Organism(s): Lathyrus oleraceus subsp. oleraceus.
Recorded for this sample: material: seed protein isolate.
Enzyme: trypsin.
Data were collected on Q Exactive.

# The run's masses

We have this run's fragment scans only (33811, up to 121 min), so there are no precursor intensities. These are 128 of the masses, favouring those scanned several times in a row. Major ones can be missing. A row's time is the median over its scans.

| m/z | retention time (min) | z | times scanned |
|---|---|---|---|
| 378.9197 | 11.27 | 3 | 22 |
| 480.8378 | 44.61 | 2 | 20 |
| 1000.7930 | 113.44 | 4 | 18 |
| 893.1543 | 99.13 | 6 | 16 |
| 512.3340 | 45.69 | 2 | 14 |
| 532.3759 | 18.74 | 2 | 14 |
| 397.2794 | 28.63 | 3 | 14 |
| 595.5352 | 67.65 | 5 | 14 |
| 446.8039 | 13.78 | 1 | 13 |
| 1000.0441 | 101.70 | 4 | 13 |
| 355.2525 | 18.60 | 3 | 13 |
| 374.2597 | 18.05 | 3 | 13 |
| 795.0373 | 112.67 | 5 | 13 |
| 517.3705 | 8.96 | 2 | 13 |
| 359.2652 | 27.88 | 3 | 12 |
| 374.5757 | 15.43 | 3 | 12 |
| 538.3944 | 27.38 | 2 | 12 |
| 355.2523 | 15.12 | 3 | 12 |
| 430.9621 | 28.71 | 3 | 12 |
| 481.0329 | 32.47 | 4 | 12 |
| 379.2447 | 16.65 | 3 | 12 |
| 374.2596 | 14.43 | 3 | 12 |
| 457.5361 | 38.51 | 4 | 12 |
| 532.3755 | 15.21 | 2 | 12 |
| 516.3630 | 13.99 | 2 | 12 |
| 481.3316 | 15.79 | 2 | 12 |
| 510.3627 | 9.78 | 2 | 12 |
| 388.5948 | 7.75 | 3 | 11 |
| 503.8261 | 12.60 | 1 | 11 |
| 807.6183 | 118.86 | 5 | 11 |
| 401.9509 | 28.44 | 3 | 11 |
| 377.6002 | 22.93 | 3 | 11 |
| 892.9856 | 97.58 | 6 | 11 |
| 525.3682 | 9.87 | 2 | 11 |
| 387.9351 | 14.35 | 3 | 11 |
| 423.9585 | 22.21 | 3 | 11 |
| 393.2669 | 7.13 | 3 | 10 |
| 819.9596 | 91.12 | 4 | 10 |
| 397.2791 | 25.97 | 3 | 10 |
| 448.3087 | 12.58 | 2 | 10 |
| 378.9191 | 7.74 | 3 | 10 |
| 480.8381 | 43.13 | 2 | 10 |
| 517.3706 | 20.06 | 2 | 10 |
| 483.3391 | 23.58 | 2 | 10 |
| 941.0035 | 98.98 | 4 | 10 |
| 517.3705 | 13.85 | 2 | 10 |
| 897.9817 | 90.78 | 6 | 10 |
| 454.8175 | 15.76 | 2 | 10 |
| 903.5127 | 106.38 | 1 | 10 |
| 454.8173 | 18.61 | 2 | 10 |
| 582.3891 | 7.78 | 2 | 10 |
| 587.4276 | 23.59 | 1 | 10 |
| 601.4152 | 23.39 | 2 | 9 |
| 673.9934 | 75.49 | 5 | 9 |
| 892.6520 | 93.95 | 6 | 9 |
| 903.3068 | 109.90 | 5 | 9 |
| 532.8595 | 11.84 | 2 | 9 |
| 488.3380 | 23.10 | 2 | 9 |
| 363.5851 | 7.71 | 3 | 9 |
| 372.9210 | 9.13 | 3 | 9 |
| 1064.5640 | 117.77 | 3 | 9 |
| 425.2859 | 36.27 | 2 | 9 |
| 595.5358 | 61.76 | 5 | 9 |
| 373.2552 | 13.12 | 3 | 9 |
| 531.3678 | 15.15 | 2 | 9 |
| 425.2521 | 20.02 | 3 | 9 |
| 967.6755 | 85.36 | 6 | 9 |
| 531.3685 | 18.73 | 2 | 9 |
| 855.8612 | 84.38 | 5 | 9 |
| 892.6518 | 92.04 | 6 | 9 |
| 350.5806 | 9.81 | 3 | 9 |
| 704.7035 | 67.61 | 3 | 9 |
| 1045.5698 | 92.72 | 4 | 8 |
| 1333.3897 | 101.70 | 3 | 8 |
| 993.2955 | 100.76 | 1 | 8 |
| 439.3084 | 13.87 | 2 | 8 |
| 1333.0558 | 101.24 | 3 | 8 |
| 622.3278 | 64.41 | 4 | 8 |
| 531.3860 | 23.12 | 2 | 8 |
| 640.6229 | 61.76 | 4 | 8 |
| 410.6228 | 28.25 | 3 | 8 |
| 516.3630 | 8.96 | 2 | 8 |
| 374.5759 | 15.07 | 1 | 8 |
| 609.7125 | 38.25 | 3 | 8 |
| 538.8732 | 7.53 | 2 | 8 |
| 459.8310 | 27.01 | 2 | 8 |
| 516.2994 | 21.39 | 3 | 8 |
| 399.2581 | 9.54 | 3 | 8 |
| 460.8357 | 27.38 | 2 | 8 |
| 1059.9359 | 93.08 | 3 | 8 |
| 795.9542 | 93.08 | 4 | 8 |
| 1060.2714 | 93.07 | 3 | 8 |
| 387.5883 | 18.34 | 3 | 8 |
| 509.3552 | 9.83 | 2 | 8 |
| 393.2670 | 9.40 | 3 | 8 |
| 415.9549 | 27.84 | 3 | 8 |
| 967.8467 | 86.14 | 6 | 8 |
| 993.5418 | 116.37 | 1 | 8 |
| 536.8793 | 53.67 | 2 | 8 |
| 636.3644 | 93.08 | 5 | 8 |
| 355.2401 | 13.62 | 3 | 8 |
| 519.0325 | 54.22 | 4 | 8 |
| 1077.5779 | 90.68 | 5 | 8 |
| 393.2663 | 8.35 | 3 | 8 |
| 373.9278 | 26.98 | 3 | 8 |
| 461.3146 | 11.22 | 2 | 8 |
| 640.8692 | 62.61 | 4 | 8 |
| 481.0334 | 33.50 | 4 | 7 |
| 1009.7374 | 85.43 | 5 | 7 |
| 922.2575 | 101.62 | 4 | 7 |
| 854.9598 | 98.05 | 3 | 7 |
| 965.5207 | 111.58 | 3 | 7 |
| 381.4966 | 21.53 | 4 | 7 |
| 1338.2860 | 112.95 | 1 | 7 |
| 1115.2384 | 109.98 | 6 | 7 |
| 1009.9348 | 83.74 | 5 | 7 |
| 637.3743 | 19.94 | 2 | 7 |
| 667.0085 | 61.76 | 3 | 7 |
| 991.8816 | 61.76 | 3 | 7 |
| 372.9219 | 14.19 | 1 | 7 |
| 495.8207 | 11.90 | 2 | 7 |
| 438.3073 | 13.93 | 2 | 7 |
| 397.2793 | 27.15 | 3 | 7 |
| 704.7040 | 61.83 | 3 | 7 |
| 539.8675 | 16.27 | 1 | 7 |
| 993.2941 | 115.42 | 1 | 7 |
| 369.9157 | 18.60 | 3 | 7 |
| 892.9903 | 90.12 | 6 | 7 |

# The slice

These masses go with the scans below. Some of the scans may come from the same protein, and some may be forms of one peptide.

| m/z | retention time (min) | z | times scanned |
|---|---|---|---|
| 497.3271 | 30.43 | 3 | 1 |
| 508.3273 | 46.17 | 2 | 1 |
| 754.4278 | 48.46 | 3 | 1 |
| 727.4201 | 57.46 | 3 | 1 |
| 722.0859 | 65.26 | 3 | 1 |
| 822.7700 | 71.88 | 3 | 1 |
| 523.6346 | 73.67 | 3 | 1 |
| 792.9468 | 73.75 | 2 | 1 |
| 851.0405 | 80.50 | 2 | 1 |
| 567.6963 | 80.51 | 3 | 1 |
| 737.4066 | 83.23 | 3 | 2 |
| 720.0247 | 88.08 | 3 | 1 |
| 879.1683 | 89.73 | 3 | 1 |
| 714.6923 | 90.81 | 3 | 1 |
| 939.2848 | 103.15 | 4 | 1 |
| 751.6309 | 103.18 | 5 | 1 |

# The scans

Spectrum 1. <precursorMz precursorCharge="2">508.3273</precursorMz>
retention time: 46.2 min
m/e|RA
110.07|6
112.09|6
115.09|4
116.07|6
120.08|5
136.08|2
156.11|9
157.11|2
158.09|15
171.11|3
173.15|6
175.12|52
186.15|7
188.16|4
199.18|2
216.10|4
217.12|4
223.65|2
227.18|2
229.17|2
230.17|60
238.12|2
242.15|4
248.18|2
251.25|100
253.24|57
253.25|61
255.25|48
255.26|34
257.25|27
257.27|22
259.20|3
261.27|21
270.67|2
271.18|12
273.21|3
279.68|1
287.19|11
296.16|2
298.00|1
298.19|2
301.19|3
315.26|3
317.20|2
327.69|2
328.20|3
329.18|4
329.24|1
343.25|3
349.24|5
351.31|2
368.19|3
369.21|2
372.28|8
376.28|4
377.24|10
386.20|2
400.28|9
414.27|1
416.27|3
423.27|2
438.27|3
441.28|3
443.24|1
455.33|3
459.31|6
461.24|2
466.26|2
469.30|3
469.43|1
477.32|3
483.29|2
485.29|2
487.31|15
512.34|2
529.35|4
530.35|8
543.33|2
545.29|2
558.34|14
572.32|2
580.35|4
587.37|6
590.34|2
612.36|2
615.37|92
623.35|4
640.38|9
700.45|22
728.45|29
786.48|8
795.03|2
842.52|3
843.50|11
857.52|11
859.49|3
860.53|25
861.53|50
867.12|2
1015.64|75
Identified fragments: 112.09: immonium R-NH3 | 157.11: y1-H2O | 158.09: y1-NH3 | 175.12: y1 | 216.10: int. SAG | 230.17: tag ion | 242.15: int. AGL | 259.20: a1 | 271.18: y2-NH3 | 287.19: b1 | 329.18: int. LSAG | 372.28: a2 | 400.28: b2 | 441.28: y4-NH3 | 459.31: a3 | 469.30: b3-H2O | 487.31: b3 | 529.35: y5 | 530.35: a4 | 558.34: b4 | 587.37: a5 | 615.37: b5 | 700.45: a6 | 728.45: b6 | 1015.64: parent
What it could be:
1. (tmt)-GLSAGLLR (prob. 99%)
From: Uncharacterized protein (KIW84_071829, A0A9D4ZU85)

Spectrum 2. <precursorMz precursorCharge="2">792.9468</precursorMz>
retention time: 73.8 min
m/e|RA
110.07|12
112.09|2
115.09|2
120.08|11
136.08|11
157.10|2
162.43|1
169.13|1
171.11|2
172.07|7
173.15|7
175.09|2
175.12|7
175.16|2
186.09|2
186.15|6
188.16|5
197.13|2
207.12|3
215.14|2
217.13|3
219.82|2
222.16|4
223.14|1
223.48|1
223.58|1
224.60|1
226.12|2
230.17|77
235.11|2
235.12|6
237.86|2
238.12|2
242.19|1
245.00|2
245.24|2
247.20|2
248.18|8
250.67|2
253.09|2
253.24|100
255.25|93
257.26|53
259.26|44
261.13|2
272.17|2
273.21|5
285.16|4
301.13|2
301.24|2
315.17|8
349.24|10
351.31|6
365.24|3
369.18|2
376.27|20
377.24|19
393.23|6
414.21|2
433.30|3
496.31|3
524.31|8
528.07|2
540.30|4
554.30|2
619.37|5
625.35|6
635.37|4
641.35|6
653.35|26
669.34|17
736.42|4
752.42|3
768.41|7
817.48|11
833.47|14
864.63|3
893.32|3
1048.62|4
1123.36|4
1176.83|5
Identified fragments: 120.08: immonium F | 230.17: tag ion | 349.24: a1 | 376.27: y1 | 377.24: b1 | 496.31: a2 | 524.31: b2 | 625.35: a3 | 635.37: y3 | 653.35: b3 | 736.42: y4 | 752.42: b4 | 833.47: y5
What it could be:
1. (tmt)-FFEVPTGW(ox)K(tmt) (prob. 70%)
From: Phosphoglucomutase, cytoplasmic (PGM1, Q9SM60) (or a close relative), if the peptide is right

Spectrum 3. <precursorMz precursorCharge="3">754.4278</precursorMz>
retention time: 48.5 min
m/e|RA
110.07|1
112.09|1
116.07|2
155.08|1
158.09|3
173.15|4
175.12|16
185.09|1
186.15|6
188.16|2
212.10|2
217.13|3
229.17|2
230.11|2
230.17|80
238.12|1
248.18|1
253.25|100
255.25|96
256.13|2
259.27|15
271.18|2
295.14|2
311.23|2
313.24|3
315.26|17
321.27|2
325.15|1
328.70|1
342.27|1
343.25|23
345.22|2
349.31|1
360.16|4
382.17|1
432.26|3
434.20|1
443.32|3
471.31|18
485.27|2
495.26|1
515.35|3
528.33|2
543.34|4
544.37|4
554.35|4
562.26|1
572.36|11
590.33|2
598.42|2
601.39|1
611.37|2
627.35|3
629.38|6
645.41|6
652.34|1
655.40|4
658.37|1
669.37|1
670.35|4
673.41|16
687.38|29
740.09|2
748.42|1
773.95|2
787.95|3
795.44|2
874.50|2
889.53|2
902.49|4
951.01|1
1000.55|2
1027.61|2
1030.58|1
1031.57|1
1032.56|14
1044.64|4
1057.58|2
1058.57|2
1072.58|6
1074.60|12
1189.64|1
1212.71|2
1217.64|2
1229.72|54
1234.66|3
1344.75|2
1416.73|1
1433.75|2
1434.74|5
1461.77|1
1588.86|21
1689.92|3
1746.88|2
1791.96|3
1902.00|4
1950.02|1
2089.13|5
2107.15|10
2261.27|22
Identified fragments: 112.09: immonium R-NH3 | 158.09: y1-NH3 | 175.12: y1 | 230.17: tag ion | 238.12: int. PGT-H2O | 256.13: int. PGT | 271.18: y2-NH3 | 315.26: a1 | 343.25: b1 | 345.22: y3 | 360.16: int. PFD | 432.26: y4 | 443.32: a2 | 471.31: b2 | 543.34: int. GQK(tmt) | 544.37: a3 | 554.35: b3-H2O | 572.36: b3 | 590.33: y6 | 645.41: a4 | 655.40: b4-H2O | 658.37: int. DGQK(tmt) | 669.37: y7-H2O | 670.35: y7-NH3 | 673.41: b4 | 687.38: y7 | 748.42: parent-H2O³⁺ | 787.95: b10²⁺ | 902.49: int. PFDGQK(tmt) | 951.01: y16-H2O²⁺ | 1027.61: y8-NH3 | 1032.56: b7 | 1044.64: y8 | 1189.64: a9 | 1217.64: b9 | 1229.72: y10 | 1344.75: y11 | 1588.86: y13 | 1689.92: y14 | 1902.00: y16-NH3 | 2261.27: parent
What it could be:
1. (tmt)-IQTTPFDGQK(tmt)PGTSGLR (prob. 99%)
From: Phosphoglucomutase, cytoplasmic (PGM1, Q9SM60)

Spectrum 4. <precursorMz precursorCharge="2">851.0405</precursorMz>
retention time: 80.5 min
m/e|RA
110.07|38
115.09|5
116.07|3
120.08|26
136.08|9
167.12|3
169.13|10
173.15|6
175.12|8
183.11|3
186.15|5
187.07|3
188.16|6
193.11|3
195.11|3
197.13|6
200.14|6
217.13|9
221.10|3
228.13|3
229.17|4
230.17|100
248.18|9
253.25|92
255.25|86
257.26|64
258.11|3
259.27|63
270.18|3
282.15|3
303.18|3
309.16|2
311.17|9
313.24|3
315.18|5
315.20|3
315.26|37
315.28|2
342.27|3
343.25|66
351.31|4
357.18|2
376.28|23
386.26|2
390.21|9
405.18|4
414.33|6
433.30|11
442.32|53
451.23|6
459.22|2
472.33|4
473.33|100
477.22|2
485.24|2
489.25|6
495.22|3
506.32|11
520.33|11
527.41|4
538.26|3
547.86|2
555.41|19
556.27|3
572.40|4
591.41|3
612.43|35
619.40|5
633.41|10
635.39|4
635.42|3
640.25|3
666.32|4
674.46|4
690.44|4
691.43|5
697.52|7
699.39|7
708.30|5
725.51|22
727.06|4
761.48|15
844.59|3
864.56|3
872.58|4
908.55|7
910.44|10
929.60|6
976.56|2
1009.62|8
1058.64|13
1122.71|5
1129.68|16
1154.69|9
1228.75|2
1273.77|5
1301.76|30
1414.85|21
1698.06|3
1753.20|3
Identified fragments: 120.08: immonium F | 230.17: tag ion | 258.11: int. GEA | 270.18: int. VIG | 315.26: a1 | 343.25: b1 | 357.18: int. GEAV | 376.28: y1 | 405.18: int. FGEA | 414.33: a2 | 442.32: b2 | 473.33: y2 | 527.41: a3 | 555.41: b3 | 572.40: y3 | 612.43: b4 | 697.52: a5 | 725.51: b5 | 844.59: a6 | 872.58: b6 | 929.60: b7 | 976.56: y7 | 1058.64: b8 | 1129.68: b9 | 1228.75: b10
What it could be:
1. (tmt)-IVIGLFGEAVPK(tmt) (prob. 99%)
From: Peptidyl-prolyl cis-trans isomerase (KIW84_064279, A0A9D4WB51)

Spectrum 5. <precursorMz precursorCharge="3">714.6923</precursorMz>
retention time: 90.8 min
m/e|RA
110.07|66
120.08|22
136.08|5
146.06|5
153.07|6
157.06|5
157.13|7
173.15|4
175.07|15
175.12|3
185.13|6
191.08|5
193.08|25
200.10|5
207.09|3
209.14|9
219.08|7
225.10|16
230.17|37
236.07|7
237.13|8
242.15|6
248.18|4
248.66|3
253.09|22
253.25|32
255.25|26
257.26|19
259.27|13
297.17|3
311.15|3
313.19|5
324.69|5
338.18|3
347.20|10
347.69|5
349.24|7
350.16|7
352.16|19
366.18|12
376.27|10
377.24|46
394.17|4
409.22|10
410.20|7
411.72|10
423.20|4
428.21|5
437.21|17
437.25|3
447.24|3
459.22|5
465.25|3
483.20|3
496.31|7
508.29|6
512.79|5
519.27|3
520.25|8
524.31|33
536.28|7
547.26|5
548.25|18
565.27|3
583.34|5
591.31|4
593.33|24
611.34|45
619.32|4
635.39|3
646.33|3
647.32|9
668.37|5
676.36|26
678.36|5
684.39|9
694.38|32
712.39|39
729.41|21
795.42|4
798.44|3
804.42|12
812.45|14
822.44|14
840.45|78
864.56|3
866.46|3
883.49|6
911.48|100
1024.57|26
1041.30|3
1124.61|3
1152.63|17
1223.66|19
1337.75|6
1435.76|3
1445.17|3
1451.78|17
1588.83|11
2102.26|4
Identified fragments: 110.07: immonium H | 120.08: immonium F | 157.13: int. AL-CO | 175.07: y2-H2O | 185.13: int. AL | 191.08: int. MS-CO | 193.08: y2 | 200.10: int. QA | 209.14: int. HV-CO | 219.08: int. MS | 225.10: int. DH-CO | 230.17: tag ion | 237.13: int. HV | 242.15: int. LQ | 253.09: int. DH | 313.19: int. QAL | 349.24: a1 | 352.16: int. DHV | 366.18: int. IDH | 377.24: b1 | 428.21: int. QAID | 437.21: int. AIDH | 465.25: int. IDHV | 483.20: int. DHVM | 496.31: a2 | 524.31: b2 | 583.34: a3 | 593.33: b3-H2O | 611.34: b3 | 684.39: a4 | 694.38: b4-H2O | 712.39: b4 | 812.45: a5 | 822.44: b5-H2O | 840.45: b5 | 883.49: a6 | 911.48: b6 | 1024.57: b7 | 1152.63: b8 | 1223.66: b9 | 1451.78: b11 | 1588.83: b12
What it could be:
1. (tmt)-FFSTQALQAIDHVMMSS (prob. 99%)
From: Phosphatase PP2A regulatory subunit A/Splicing factor 3B subunit 1-like HEAT repeat domain-containing protein (KIW84_066139, A0A9D4WGY5)

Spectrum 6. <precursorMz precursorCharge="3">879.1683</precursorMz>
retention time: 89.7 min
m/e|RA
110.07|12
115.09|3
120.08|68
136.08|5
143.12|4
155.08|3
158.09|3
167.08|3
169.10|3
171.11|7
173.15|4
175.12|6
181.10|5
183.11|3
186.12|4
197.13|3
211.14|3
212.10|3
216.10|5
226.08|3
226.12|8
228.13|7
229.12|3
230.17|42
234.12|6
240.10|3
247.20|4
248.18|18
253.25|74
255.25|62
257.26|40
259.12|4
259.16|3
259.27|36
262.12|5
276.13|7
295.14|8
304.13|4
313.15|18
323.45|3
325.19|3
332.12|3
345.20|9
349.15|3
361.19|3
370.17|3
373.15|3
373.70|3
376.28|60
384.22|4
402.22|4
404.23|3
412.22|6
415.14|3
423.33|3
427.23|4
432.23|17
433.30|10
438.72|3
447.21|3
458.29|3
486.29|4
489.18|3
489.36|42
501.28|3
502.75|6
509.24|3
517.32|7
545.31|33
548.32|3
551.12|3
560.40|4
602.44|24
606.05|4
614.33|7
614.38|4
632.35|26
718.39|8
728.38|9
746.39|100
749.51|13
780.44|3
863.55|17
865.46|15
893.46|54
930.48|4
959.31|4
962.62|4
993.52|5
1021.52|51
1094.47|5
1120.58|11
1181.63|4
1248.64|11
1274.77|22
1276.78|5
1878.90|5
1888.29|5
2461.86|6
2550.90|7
Identified fragments: 120.08: immonium F | 143.12: int. VA-CO | 171.11: int. VA | 211.14: int. LP | 216.10: int. TN | 228.13: int. QV | 230.17: tag ion | 234.12: int. NF-CO | 262.12: int. NF | 276.13: int. FQ | 295.14: int. PTN-H2O | 313.15: int. PTN | 345.20: b1 | 349.15: int. SNF | 361.19: int. VNF | 376.28: y1 | 404.23: a2 | 412.22: int. PTNV | 432.23: b2 | 489.36: y2 | 517.32: a3 | 545.31: b3 | 602.44: y3 | 614.33: b4-H2O | 632.35: b4 | 718.39: a5 | 728.38: b5-H2O | 746.39: b5 | 749.51: y4 | 863.55: y5 | 865.46: a6 | 893.46: b6 | 962.62: y6 | 993.52: a7 | 1021.52: b7 | 1120.58: b8 | 1248.64: b10 | 1274.77: y9
What it could be:
1. (tmt)-DSLSNFQVAGLPTNVNFLLK(tmt) (prob. 99%)
From: Methylcrotonoyl-CoA carboxylase subunit alpha, mitochondrial (KIW84_061652, A0A9D4W4W3)

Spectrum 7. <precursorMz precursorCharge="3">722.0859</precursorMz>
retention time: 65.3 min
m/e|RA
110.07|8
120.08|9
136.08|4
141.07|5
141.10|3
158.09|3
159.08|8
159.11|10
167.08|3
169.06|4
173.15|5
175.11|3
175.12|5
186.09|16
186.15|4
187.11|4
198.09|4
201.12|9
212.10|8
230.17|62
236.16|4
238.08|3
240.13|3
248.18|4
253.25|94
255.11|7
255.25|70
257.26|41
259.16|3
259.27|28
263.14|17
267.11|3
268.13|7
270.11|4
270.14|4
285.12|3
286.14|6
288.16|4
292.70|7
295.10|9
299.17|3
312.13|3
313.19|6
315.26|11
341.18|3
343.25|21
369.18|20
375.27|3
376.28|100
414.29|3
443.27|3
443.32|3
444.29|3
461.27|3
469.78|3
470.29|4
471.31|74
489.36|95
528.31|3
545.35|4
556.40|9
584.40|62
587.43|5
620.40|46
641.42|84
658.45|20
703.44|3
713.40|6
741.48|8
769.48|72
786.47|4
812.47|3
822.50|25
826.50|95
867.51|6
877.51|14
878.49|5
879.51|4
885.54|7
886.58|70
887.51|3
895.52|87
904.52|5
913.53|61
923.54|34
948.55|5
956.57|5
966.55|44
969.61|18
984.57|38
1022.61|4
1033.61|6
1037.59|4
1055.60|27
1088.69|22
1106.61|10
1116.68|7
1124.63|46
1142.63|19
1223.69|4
Identified fragments: 141.07: int. SA-H2O | 158.09: int. GQ-CO | 159.08: int. SA | 159.11: int. SV-CO | 186.09: int. GQ | 187.11: int. SV | 201.12: int. VT | 230.17: tag ion | 270.14: int. SVT-H2O | 288.16: int. SVT | 299.17: int. QLG | 315.26: a1 | 343.25: b1 | 376.28: y1 | 443.32: a2 | 471.31: b2 | 489.36: y2 | 556.40: a3 | 584.40: b3 | 620.40: y3 | 641.42: b4 | 703.44: y4-H2O | 741.48: a5 | 769.48: b5 | 822.50: y5 | 826.50: b6 | 885.54: a7 | 895.52: b7-H2O | 913.53: b7 | 923.54: y6 | 956.57: a8 | 966.55: b8-H2O | 984.57: b8 | 1022.61: y7 | 1037.59: b9-H2O | 1055.60: b9 | 1124.63: b10-H2O | 1142.63: b10 | 1223.69: b11-H2O
What it could be:
1. (tmt)-IQLGQGSAASVTTTMLK(tmt) (prob. 99%)
From: Uncharacterized protein (KIW84_071829, A0A9D4ZU85)

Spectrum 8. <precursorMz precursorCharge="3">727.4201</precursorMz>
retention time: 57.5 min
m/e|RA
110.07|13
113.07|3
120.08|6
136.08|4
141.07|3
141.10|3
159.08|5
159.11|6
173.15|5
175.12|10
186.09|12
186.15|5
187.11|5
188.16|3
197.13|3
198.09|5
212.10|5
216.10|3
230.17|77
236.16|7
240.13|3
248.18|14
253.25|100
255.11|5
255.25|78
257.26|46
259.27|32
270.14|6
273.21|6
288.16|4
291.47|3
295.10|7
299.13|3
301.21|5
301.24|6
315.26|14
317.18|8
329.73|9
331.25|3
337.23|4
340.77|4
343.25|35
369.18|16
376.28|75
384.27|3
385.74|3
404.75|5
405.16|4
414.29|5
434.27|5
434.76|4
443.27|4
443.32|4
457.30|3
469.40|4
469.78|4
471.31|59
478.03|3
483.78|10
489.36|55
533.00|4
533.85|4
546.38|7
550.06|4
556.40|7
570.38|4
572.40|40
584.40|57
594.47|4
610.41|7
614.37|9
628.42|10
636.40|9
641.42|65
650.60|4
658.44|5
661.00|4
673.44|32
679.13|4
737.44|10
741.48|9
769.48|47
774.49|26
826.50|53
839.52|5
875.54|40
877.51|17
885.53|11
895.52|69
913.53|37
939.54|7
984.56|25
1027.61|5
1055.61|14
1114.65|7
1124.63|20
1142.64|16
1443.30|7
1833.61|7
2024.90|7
Against scan 7, the neutral mass is about 16.00 Da heavier. Shared peaks include that scan's b5, b6, b7, b8, b9, b10, y1 and y2. Moved by the same mass: scan 7's y3 to 636.40, y6 to 939.54.
Identified fragments: 141.07: int. SA-H2O | 159.08: int. SA | 159.11: int. SV-CO | 186.09: int. GQ | 187.11: int. SV | 198.09: int. GSA-H2O | 216.10: int. GSA | 230.17: tag ion | 270.14: int. SVT-H2O | 288.16: int. SVT | 315.26: a1 | 343.25: b1 | 376.28: y1 | 443.32: a2 | 471.31: b2 | 489.36: y2 | 556.40: a3 | 572.40: y3-CH4SO | 584.40: b3 | 636.40: y3 | 641.42: b4 | 673.44: y4-CH4SO | 737.44: y4 | 741.48: a5 | 769.48: b5 | 774.49: y5-CH4SO | 826.50: b6 | 875.54: y6-CH4SO | 885.53: a7 | 895.52: b7-H2O | 913.53: b7 | 939.54: y6 | 984.56: b8 | 1027.61: a9 | 1055.61: b9 | 1114.65: a10 | 1124.63: b10-H2O | 1142.64: b10
What it could be:
1. (tmt)-IQLGQGSAASVTTTM(ox)LK(tmt) (prob. 99%)
From: Uncharacterized protein (KIW84_071829, A0A9D4ZU85)

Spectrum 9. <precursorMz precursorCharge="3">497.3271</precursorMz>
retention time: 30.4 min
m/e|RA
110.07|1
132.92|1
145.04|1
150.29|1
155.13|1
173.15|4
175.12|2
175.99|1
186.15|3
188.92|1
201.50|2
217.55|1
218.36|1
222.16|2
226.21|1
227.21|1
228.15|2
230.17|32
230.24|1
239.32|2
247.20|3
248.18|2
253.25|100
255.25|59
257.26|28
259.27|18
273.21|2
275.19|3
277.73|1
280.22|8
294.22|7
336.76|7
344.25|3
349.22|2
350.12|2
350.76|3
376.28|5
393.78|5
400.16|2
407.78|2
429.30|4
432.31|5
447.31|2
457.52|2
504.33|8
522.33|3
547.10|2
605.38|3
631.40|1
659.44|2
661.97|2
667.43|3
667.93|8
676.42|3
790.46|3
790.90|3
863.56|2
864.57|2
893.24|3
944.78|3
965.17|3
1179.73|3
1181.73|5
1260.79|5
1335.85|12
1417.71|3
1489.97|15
Identified fragments: 230.17: tag ion | 294.22: b1²⁺ | 350.76: b2²⁺ | 376.28: y1 | 407.78: b3²⁺ | 429.30: y2-H2O | 447.31: y2 | 504.33: y3 | 522.33: b6²⁺ | 605.38: y4 | 676.42: y5 | 790.46: y6 | 1489.97: parent
What it could be:
1. (tmt)-K(tmt)INATGAK(tmt) (prob. 90%)
From: Lipoxygenase (loxN2, Q14ST8)

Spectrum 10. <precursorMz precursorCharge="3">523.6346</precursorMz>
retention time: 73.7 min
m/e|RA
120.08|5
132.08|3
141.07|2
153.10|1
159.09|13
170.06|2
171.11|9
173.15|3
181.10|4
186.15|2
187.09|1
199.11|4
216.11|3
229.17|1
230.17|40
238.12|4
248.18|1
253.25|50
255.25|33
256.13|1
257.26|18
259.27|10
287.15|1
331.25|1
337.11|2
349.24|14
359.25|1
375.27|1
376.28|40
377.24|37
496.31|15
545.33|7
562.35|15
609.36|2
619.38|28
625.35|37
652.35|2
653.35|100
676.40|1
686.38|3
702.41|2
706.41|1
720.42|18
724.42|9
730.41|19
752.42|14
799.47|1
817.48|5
Identified fragments: 120.08: immonium F | 159.09: immonium W | 171.11: int. PT-CO | 181.10: int. PT-H2O | 199.11: int. PT | 230.17: tag ion | 238.12: int. PTG-H2O | 256.13: int. PTG | 349.24: a1 | 359.25: y1-NH3 | 376.28: y1 | 377.24: b1 | 496.31: a2 | 545.33: y2-NH3 | 562.35: y2 | 619.38: y3 | 625.35: a3 | 653.35: b3 | 702.41: y4-H2O | 720.42: y4 | 724.42: a4 | 752.42: b4 | 799.47: y5-H2O | 817.48: y5
What it could be:
1. (tmt)-FFEVPTGWK(tmt) (prob. 99%)
From: Phosphoglucomutase, cytoplasmic (PGM1, Q9SM60) (or a close relative)

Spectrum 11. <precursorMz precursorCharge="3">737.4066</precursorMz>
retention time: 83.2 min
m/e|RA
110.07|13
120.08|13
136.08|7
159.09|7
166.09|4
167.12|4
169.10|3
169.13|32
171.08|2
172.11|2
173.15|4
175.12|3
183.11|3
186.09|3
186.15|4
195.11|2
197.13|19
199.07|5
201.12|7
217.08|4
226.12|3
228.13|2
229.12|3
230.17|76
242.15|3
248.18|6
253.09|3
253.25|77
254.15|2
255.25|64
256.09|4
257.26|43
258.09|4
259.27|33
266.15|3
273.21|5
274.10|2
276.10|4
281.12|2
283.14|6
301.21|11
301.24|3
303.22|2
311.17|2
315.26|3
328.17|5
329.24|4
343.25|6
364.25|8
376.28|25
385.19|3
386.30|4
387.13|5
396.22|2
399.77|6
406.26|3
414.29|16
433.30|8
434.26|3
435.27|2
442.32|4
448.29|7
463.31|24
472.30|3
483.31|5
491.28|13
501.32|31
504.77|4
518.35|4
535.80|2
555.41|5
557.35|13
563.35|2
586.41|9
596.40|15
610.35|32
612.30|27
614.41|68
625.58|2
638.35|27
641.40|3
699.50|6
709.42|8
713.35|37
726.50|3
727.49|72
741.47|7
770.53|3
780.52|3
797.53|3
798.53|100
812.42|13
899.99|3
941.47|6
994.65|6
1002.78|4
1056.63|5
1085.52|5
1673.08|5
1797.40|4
Identified fragments: 230.17: tag ion | 256.09: int. GSE-H2O | 258.09: int. MGS-H2O | 273.21: a1 | 274.10: int. GSE | 276.10: int. MGS | 301.21: b1 | 328.17: int. PVM | 376.28: y1 | 385.19: int. PVMG | 386.30: a2 | 414.29: b2 | 463.31: y2 | 483.31: b3-H2O | 501.32: b3 | 586.41: a4 | 596.40: b4-H2O | 612.30: y3 | 614.41: b4 | 699.50: a5 | 713.35: y4 | 727.49: b5 | 780.52: b6-H2O | 798.53: b6 | 812.42: y5 | 941.47: y6 | 994.65: b8 | 1085.52: y8
What it could be:
1. [+229.1629]-AISLLAPVMGSEVTC[+45.9877]SK[+229.1629] (prob. 90%)
From: Phosphatase PP2A regulatory subunit A/Splicing factor 3B subunit 1-like HEAT repeat domain-containing protein (KIW84_066139, A0A9D4WGY5)

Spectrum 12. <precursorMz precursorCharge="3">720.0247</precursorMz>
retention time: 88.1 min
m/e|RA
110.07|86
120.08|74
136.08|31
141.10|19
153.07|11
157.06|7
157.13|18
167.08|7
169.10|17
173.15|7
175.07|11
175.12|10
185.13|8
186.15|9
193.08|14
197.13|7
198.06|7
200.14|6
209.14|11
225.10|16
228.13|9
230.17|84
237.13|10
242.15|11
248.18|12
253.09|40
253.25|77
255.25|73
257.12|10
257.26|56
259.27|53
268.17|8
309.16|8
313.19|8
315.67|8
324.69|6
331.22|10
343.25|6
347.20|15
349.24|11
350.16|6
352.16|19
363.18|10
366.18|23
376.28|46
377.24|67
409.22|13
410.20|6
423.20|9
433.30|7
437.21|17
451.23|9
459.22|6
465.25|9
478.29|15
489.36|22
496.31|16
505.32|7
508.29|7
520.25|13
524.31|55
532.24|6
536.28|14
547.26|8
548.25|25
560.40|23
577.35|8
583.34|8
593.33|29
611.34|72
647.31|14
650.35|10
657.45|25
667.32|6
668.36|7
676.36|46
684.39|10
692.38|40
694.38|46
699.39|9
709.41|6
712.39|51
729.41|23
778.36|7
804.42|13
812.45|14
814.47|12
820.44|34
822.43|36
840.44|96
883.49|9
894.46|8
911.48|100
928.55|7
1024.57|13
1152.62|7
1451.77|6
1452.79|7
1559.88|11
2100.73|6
Relative to scan 5, the neutral mass is about 16.00 Da heavier. The peaks in common include that scan's b3, b4, b5, b6, b7, b8, b11 and y2.
Identified fragments: 110.07: immonium H | 120.08: immonium F | 175.07: y2-H2O | 193.08: y2 | 230.17: tag ion | 313.19: int. QAL | 349.24: a1 | 352.16: int. DHV | 366.18: int. IDH | 377.24: b1 | 437.21: int. AIDH | 465.25: int. IDHV | 496.31: a2 | 524.31: b2 | 583.34: a3 | 593.33: b3-H2O | 611.34: b3 | 684.39: a4 | 694.38: b4-H2O | 712.39: b4 | 812.45: a5 | 822.43: b5-H2O | 840.44: b5 | 883.49: a6 | 894.46: b6-NH3 | 911.48: b6 | 1024.57: b7 | 1152.62: b8 | 1451.77: b11 | 1452.79: b11 isotope
What it could be:
1. (tmt)-FFSTQALQAIDHVM(ox)MSS (prob. 50%)
2. (tmt)-FFSTQALQAIDHVMM(ox)SS (prob. 50%)
Localization is not certain.
From: Phosphatase PP2A regulatory subunit A/Splicing factor 3B subunit 1-like HEAT repeat domain-containing protein (KIW84_066139, A0A9D4WGY5)

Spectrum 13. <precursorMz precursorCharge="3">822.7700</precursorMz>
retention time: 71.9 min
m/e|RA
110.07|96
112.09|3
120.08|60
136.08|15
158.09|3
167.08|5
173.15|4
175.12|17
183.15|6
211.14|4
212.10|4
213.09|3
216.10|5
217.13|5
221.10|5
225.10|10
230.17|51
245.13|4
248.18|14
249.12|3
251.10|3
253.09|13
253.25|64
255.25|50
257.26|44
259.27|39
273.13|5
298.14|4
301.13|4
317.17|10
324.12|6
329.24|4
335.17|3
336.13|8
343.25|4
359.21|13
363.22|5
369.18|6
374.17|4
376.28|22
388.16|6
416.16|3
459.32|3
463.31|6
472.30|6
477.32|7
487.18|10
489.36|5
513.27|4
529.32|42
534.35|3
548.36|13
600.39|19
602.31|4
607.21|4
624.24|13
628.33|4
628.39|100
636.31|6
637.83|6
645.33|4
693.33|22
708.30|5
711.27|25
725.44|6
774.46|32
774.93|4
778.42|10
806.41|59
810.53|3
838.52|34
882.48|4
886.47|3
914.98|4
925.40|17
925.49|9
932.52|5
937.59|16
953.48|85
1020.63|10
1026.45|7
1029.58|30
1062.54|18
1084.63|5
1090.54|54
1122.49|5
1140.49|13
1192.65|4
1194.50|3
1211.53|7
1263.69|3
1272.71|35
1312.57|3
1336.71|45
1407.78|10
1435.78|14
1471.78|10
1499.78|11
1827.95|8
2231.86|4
Identified fragments: 110.07: immonium H | 120.08: immonium F | 136.08: immonium Y | 230.17: tag ion | 298.14: int. APE | 329.24: b1 | 369.18: int. APEA | 376.28: y1 | 459.32: a3 | 477.32: y2 | 548.36: y3 | 602.31: b9²⁺ | 636.31: b4 | 637.83: b10²⁺ | 693.33: b5 | 774.46: y5 | 778.42: a6 | 806.41: b6 | 925.49: a7 | 932.52: y7 | 953.48: b7 | 1029.58: y8 | 1062.54: a8 | 1090.54: b8 | 1192.65: y9 | 1263.69: y10
What it could be:
1. [+229.1629]-VSAC[+45.9877]GLFHIAYPSAPEATK[+229.1629] (prob. 90%)
From: Phosphatase PP2A regulatory subunit A/Splicing factor 3B subunit 1-like HEAT repeat domain-containing protein (KIW84_066139, A0A9D4WGY5)

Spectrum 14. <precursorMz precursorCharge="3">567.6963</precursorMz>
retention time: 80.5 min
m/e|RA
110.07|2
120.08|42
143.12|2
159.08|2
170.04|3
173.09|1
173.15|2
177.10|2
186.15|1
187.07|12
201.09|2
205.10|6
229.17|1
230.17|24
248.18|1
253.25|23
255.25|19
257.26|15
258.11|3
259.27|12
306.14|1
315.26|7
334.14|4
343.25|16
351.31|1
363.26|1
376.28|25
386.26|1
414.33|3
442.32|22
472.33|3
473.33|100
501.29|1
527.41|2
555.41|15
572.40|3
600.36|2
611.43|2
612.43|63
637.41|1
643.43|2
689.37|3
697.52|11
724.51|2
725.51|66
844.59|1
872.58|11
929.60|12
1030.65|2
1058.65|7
Same neutral mass as scan 4, in a different charge state and at about the same time. The peaks in common include that scan's b4, b5, b6, b7, b8, y1, y2 and y3.
Identified fragments: 120.08: immonium F | 159.08: int. GE-CO | 173.09: int. EA-CO | 177.10: int. FG-CO | 187.07: int. GE | 201.09: int. EA | 205.10: int. FG | 230.17: tag ion | 258.11: int. GEA | 315.26: a1 | 334.14: int. FGE | 343.25: b1 | 376.28: y1 | 414.33: a2 | 442.32: b2 | 473.33: y2 | 527.41: a3 | 555.41: b3 | 572.40: y3 | 612.43: b4 | 643.43: y4 | 697.52: a5 | 725.51: b5 | 844.59: a6 | 872.58: b6 | 929.60: b7 | 1030.65: a8 | 1058.65: b8
What it could be:
1. (tmt)-IVIGLFGEAVPK(tmt) (prob. 99%)
From: Peptidyl-prolyl cis-trans isomerase (KIW84_064279, A0A9D4WB51)

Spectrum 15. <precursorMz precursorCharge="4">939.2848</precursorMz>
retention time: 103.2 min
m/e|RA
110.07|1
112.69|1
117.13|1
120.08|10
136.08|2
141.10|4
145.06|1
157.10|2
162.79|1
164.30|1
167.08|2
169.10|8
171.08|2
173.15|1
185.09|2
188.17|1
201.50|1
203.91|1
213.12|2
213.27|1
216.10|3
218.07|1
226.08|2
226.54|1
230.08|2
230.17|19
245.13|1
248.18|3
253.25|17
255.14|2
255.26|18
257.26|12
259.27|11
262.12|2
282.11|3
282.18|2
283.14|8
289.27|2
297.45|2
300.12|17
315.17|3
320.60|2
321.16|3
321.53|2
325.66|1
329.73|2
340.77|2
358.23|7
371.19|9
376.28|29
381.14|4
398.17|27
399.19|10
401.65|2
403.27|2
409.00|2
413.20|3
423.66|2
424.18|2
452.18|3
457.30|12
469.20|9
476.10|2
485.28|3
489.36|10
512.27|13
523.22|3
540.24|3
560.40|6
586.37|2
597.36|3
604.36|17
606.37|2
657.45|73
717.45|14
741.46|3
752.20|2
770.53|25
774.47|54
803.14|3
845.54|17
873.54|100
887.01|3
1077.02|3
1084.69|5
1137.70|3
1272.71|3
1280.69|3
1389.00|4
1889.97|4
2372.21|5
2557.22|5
Identified fragments: 120.08: immonium F | 141.10: int. PA-CO | 145.06: int. SG | 157.10: int. GV | 167.08: int. PS-H2O | 169.10: int. PA | 185.09: int. PS | 216.10: int. SQ | 230.08: int. ND | 230.17: tag ion | 262.12: int. GGF | 282.11: int. PSD-H2O | 282.18: int. LPA | 283.14: int. PAN | 300.12: int. PSD | 315.17: int. SQV | 358.23: b1 | 376.28: y1 | 398.17: int. PAND | 399.19: int. PSDV | 413.20: int. IPSD | 457.30: b2 | 469.20: int. PANDA | 489.36: y2 | 512.27: int. PSDVL | 540.24: int. PANDAA | 560.40: y3 | 604.36: b3 | 657.45: y4 | 717.45: b4 | 770.53: y5 | 774.47: b5 | 845.54: a6 | 873.54: b6 | 1084.69: y8
What it could be:
1. (tmt)-QVFLGVPANDAAATSGGFIPSDVLISQVLPAIK(tmt) (prob. 90%)
From: Acidic endochitinase (KIW84_065250, A0A9D4WDT6)

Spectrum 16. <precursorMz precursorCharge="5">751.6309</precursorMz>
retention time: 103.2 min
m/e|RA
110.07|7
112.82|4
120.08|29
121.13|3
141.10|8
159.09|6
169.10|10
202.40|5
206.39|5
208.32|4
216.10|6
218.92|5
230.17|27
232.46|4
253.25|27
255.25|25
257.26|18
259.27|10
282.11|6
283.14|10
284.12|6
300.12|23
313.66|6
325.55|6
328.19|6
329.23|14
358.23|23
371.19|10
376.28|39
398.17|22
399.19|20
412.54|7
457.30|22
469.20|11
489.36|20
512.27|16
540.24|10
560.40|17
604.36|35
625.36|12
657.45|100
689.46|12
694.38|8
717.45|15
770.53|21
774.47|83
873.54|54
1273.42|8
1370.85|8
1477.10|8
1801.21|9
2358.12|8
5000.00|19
Same neutral mass as scan 15, at another charge and at about the same time. Shared peaks include that scan's b4, b5, b6, y1, y2, y3, y4 and y5.
Identified fragments: 120.08: immonium F | 141.10: int. PA-CO | 169.10: int. PA | 216.10: int. SQ | 230.17: tag ion | 282.11: int. PSD-H2O | 283.14: int. PAN | 300.12: int. PSD | 328.19: int. DVL | 329.23: y4²⁺ | 358.23: b1 | 376.28: y1 | 398.17: int. PAND | 399.19: int. PSDV | 457.30: b2 | 469.20: int. PANDA | 489.36: y2 | 512.27: int. PSDVL | 540.24: int. PANDAA | 560.40: y3 | 604.36: b3 | 625.36: int. PSDVLI | 657.45: y4 | 689.46: a4 | 717.45: b4 | 770.53: y5 | 774.47: b5 | 873.54: b6
What it could be:
1. (tmt)-QVFLGVPANDAAATSGGFIPSDVLISQVLPAIK(tmt) (prob. 90%)
From: Acidic endochitinase (KIW84_065250, A0A9D4WDT6)

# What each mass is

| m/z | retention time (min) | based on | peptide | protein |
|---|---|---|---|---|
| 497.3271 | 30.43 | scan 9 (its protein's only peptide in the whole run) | (tmt)-K(tmt)INATGAK(tmt) | loxN2 (rests on one peptide) |
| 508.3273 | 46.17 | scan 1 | (tmt)-GLSAGLLR | Uncharacterized protein (A0A9D4ZU85) |
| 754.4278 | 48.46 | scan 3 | (tmt)-IQTTPFDGQK(tmt)PGTSGLR | PGM1 |
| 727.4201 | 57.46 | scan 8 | (tmt)-IQLGQGSAASVTTTM(ox)LK(tmt) | Uncharacterized protein (A0A9D4ZU85) |
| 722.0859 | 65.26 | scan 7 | (tmt)-IQLGQGSAASVTTTMLK(tmt) | Uncharacterized protein (A0A9D4ZU85) |
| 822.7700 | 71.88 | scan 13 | [+229.1629]-VSAC[+45.9877]GLFHIAYPSAPEATK[+229.1629] | Phosphatase PP2A regulatory subunit A/Splicing factor 3B subunit 1-like HEAT repeat domain-containing protein (A0A9D4WGY5) |
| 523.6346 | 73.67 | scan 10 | (tmt)-FFEVPTGWK(tmt) | PGM1 (or a close relative) |
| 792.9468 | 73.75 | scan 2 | (tmt)-FFEVPTGW(ox)K(tmt) (uncertain) | PGM1 (or a close relative), if the peptide is right |
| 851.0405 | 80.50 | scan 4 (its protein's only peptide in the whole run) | (tmt)-IVIGLFGEAVPK(tmt) | Peptidyl-prolyl cis-trans isomerase (A0A9D4WB51) (rests on one peptide) |
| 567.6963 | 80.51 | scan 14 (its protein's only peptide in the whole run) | (tmt)-IVIGLFGEAVPK(tmt) | Peptidyl-prolyl cis-trans isomerase (A0A9D4WB51) (rests on one peptide) |
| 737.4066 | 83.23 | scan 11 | [+229.1629]-AISLLAPVMGSEVTC[+45.9877]SK[+229.1629] | Phosphatase PP2A regulatory subunit A/Splicing factor 3B subunit 1-like HEAT repeat domain-containing protein (A0A9D4WGY5) |
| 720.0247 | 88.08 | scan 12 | (tmt)-FFSTQALQAIDHVM(ox)MSS (site uncertain) | Phosphatase PP2A regulatory subunit A/Splicing factor 3B subunit 1-like HEAT repeat domain-containing protein (A0A9D4WGY5) |
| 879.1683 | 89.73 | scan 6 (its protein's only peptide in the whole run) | (tmt)-DSLSNFQVAGLPTNVNFLLK(tmt) | Methylcrotonoyl-CoA carboxylase subunit alpha, mitochondrial (A0A9D4W4W3) (rests on one peptide) |
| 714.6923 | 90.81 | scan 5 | (tmt)-FFSTQALQAIDHVMMSS | Phosphatase PP2A regulatory subunit A/Splicing factor 3B subunit 1-like HEAT repeat domain-containing protein (A0A9D4WGY5) |
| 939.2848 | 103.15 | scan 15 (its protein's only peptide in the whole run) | (tmt)-QVFLGVPANDAAATSGGFIPSDVLISQVLPAIK(tmt) | Acidic endochitinase (A0A9D4WDT6) (rests on one peptide) |
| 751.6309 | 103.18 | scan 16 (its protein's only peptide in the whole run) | (tmt)-QVFLGVPANDAAATSGGFIPSDVLISQVLPAIK(tmt) | Acidic endochitinase (A0A9D4WDT6) (rests on one peptide) |

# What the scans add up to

- Scans 1, 7 and 8: 2 peptides of Uncharacterized protein (KIW84_071829, A0A9D4ZU85). These scans cover residues 46-62 and 72-79 of its 302 residues.
- Scans 3 and 10: 2 peptides of Phosphoglucomutase, cytoplasmic (PGM1, Q9SM60). These scans cover residues 9-25 and 363-371 of its 582 residues. 1 of the peptides could also come from a close relative. Scan 2 may belong here too.
- Scans 5, 11, 12 and 13: 3 peptides of Phosphatase PP2A regulatory subunit A/Splicing factor 3B subunit 1-like HEAT repeat domain-containing protein (KIW84_066139, A0A9D4WGY5). These scans cover residues 143-161, 498-514 and 571-587 of its 587 residues.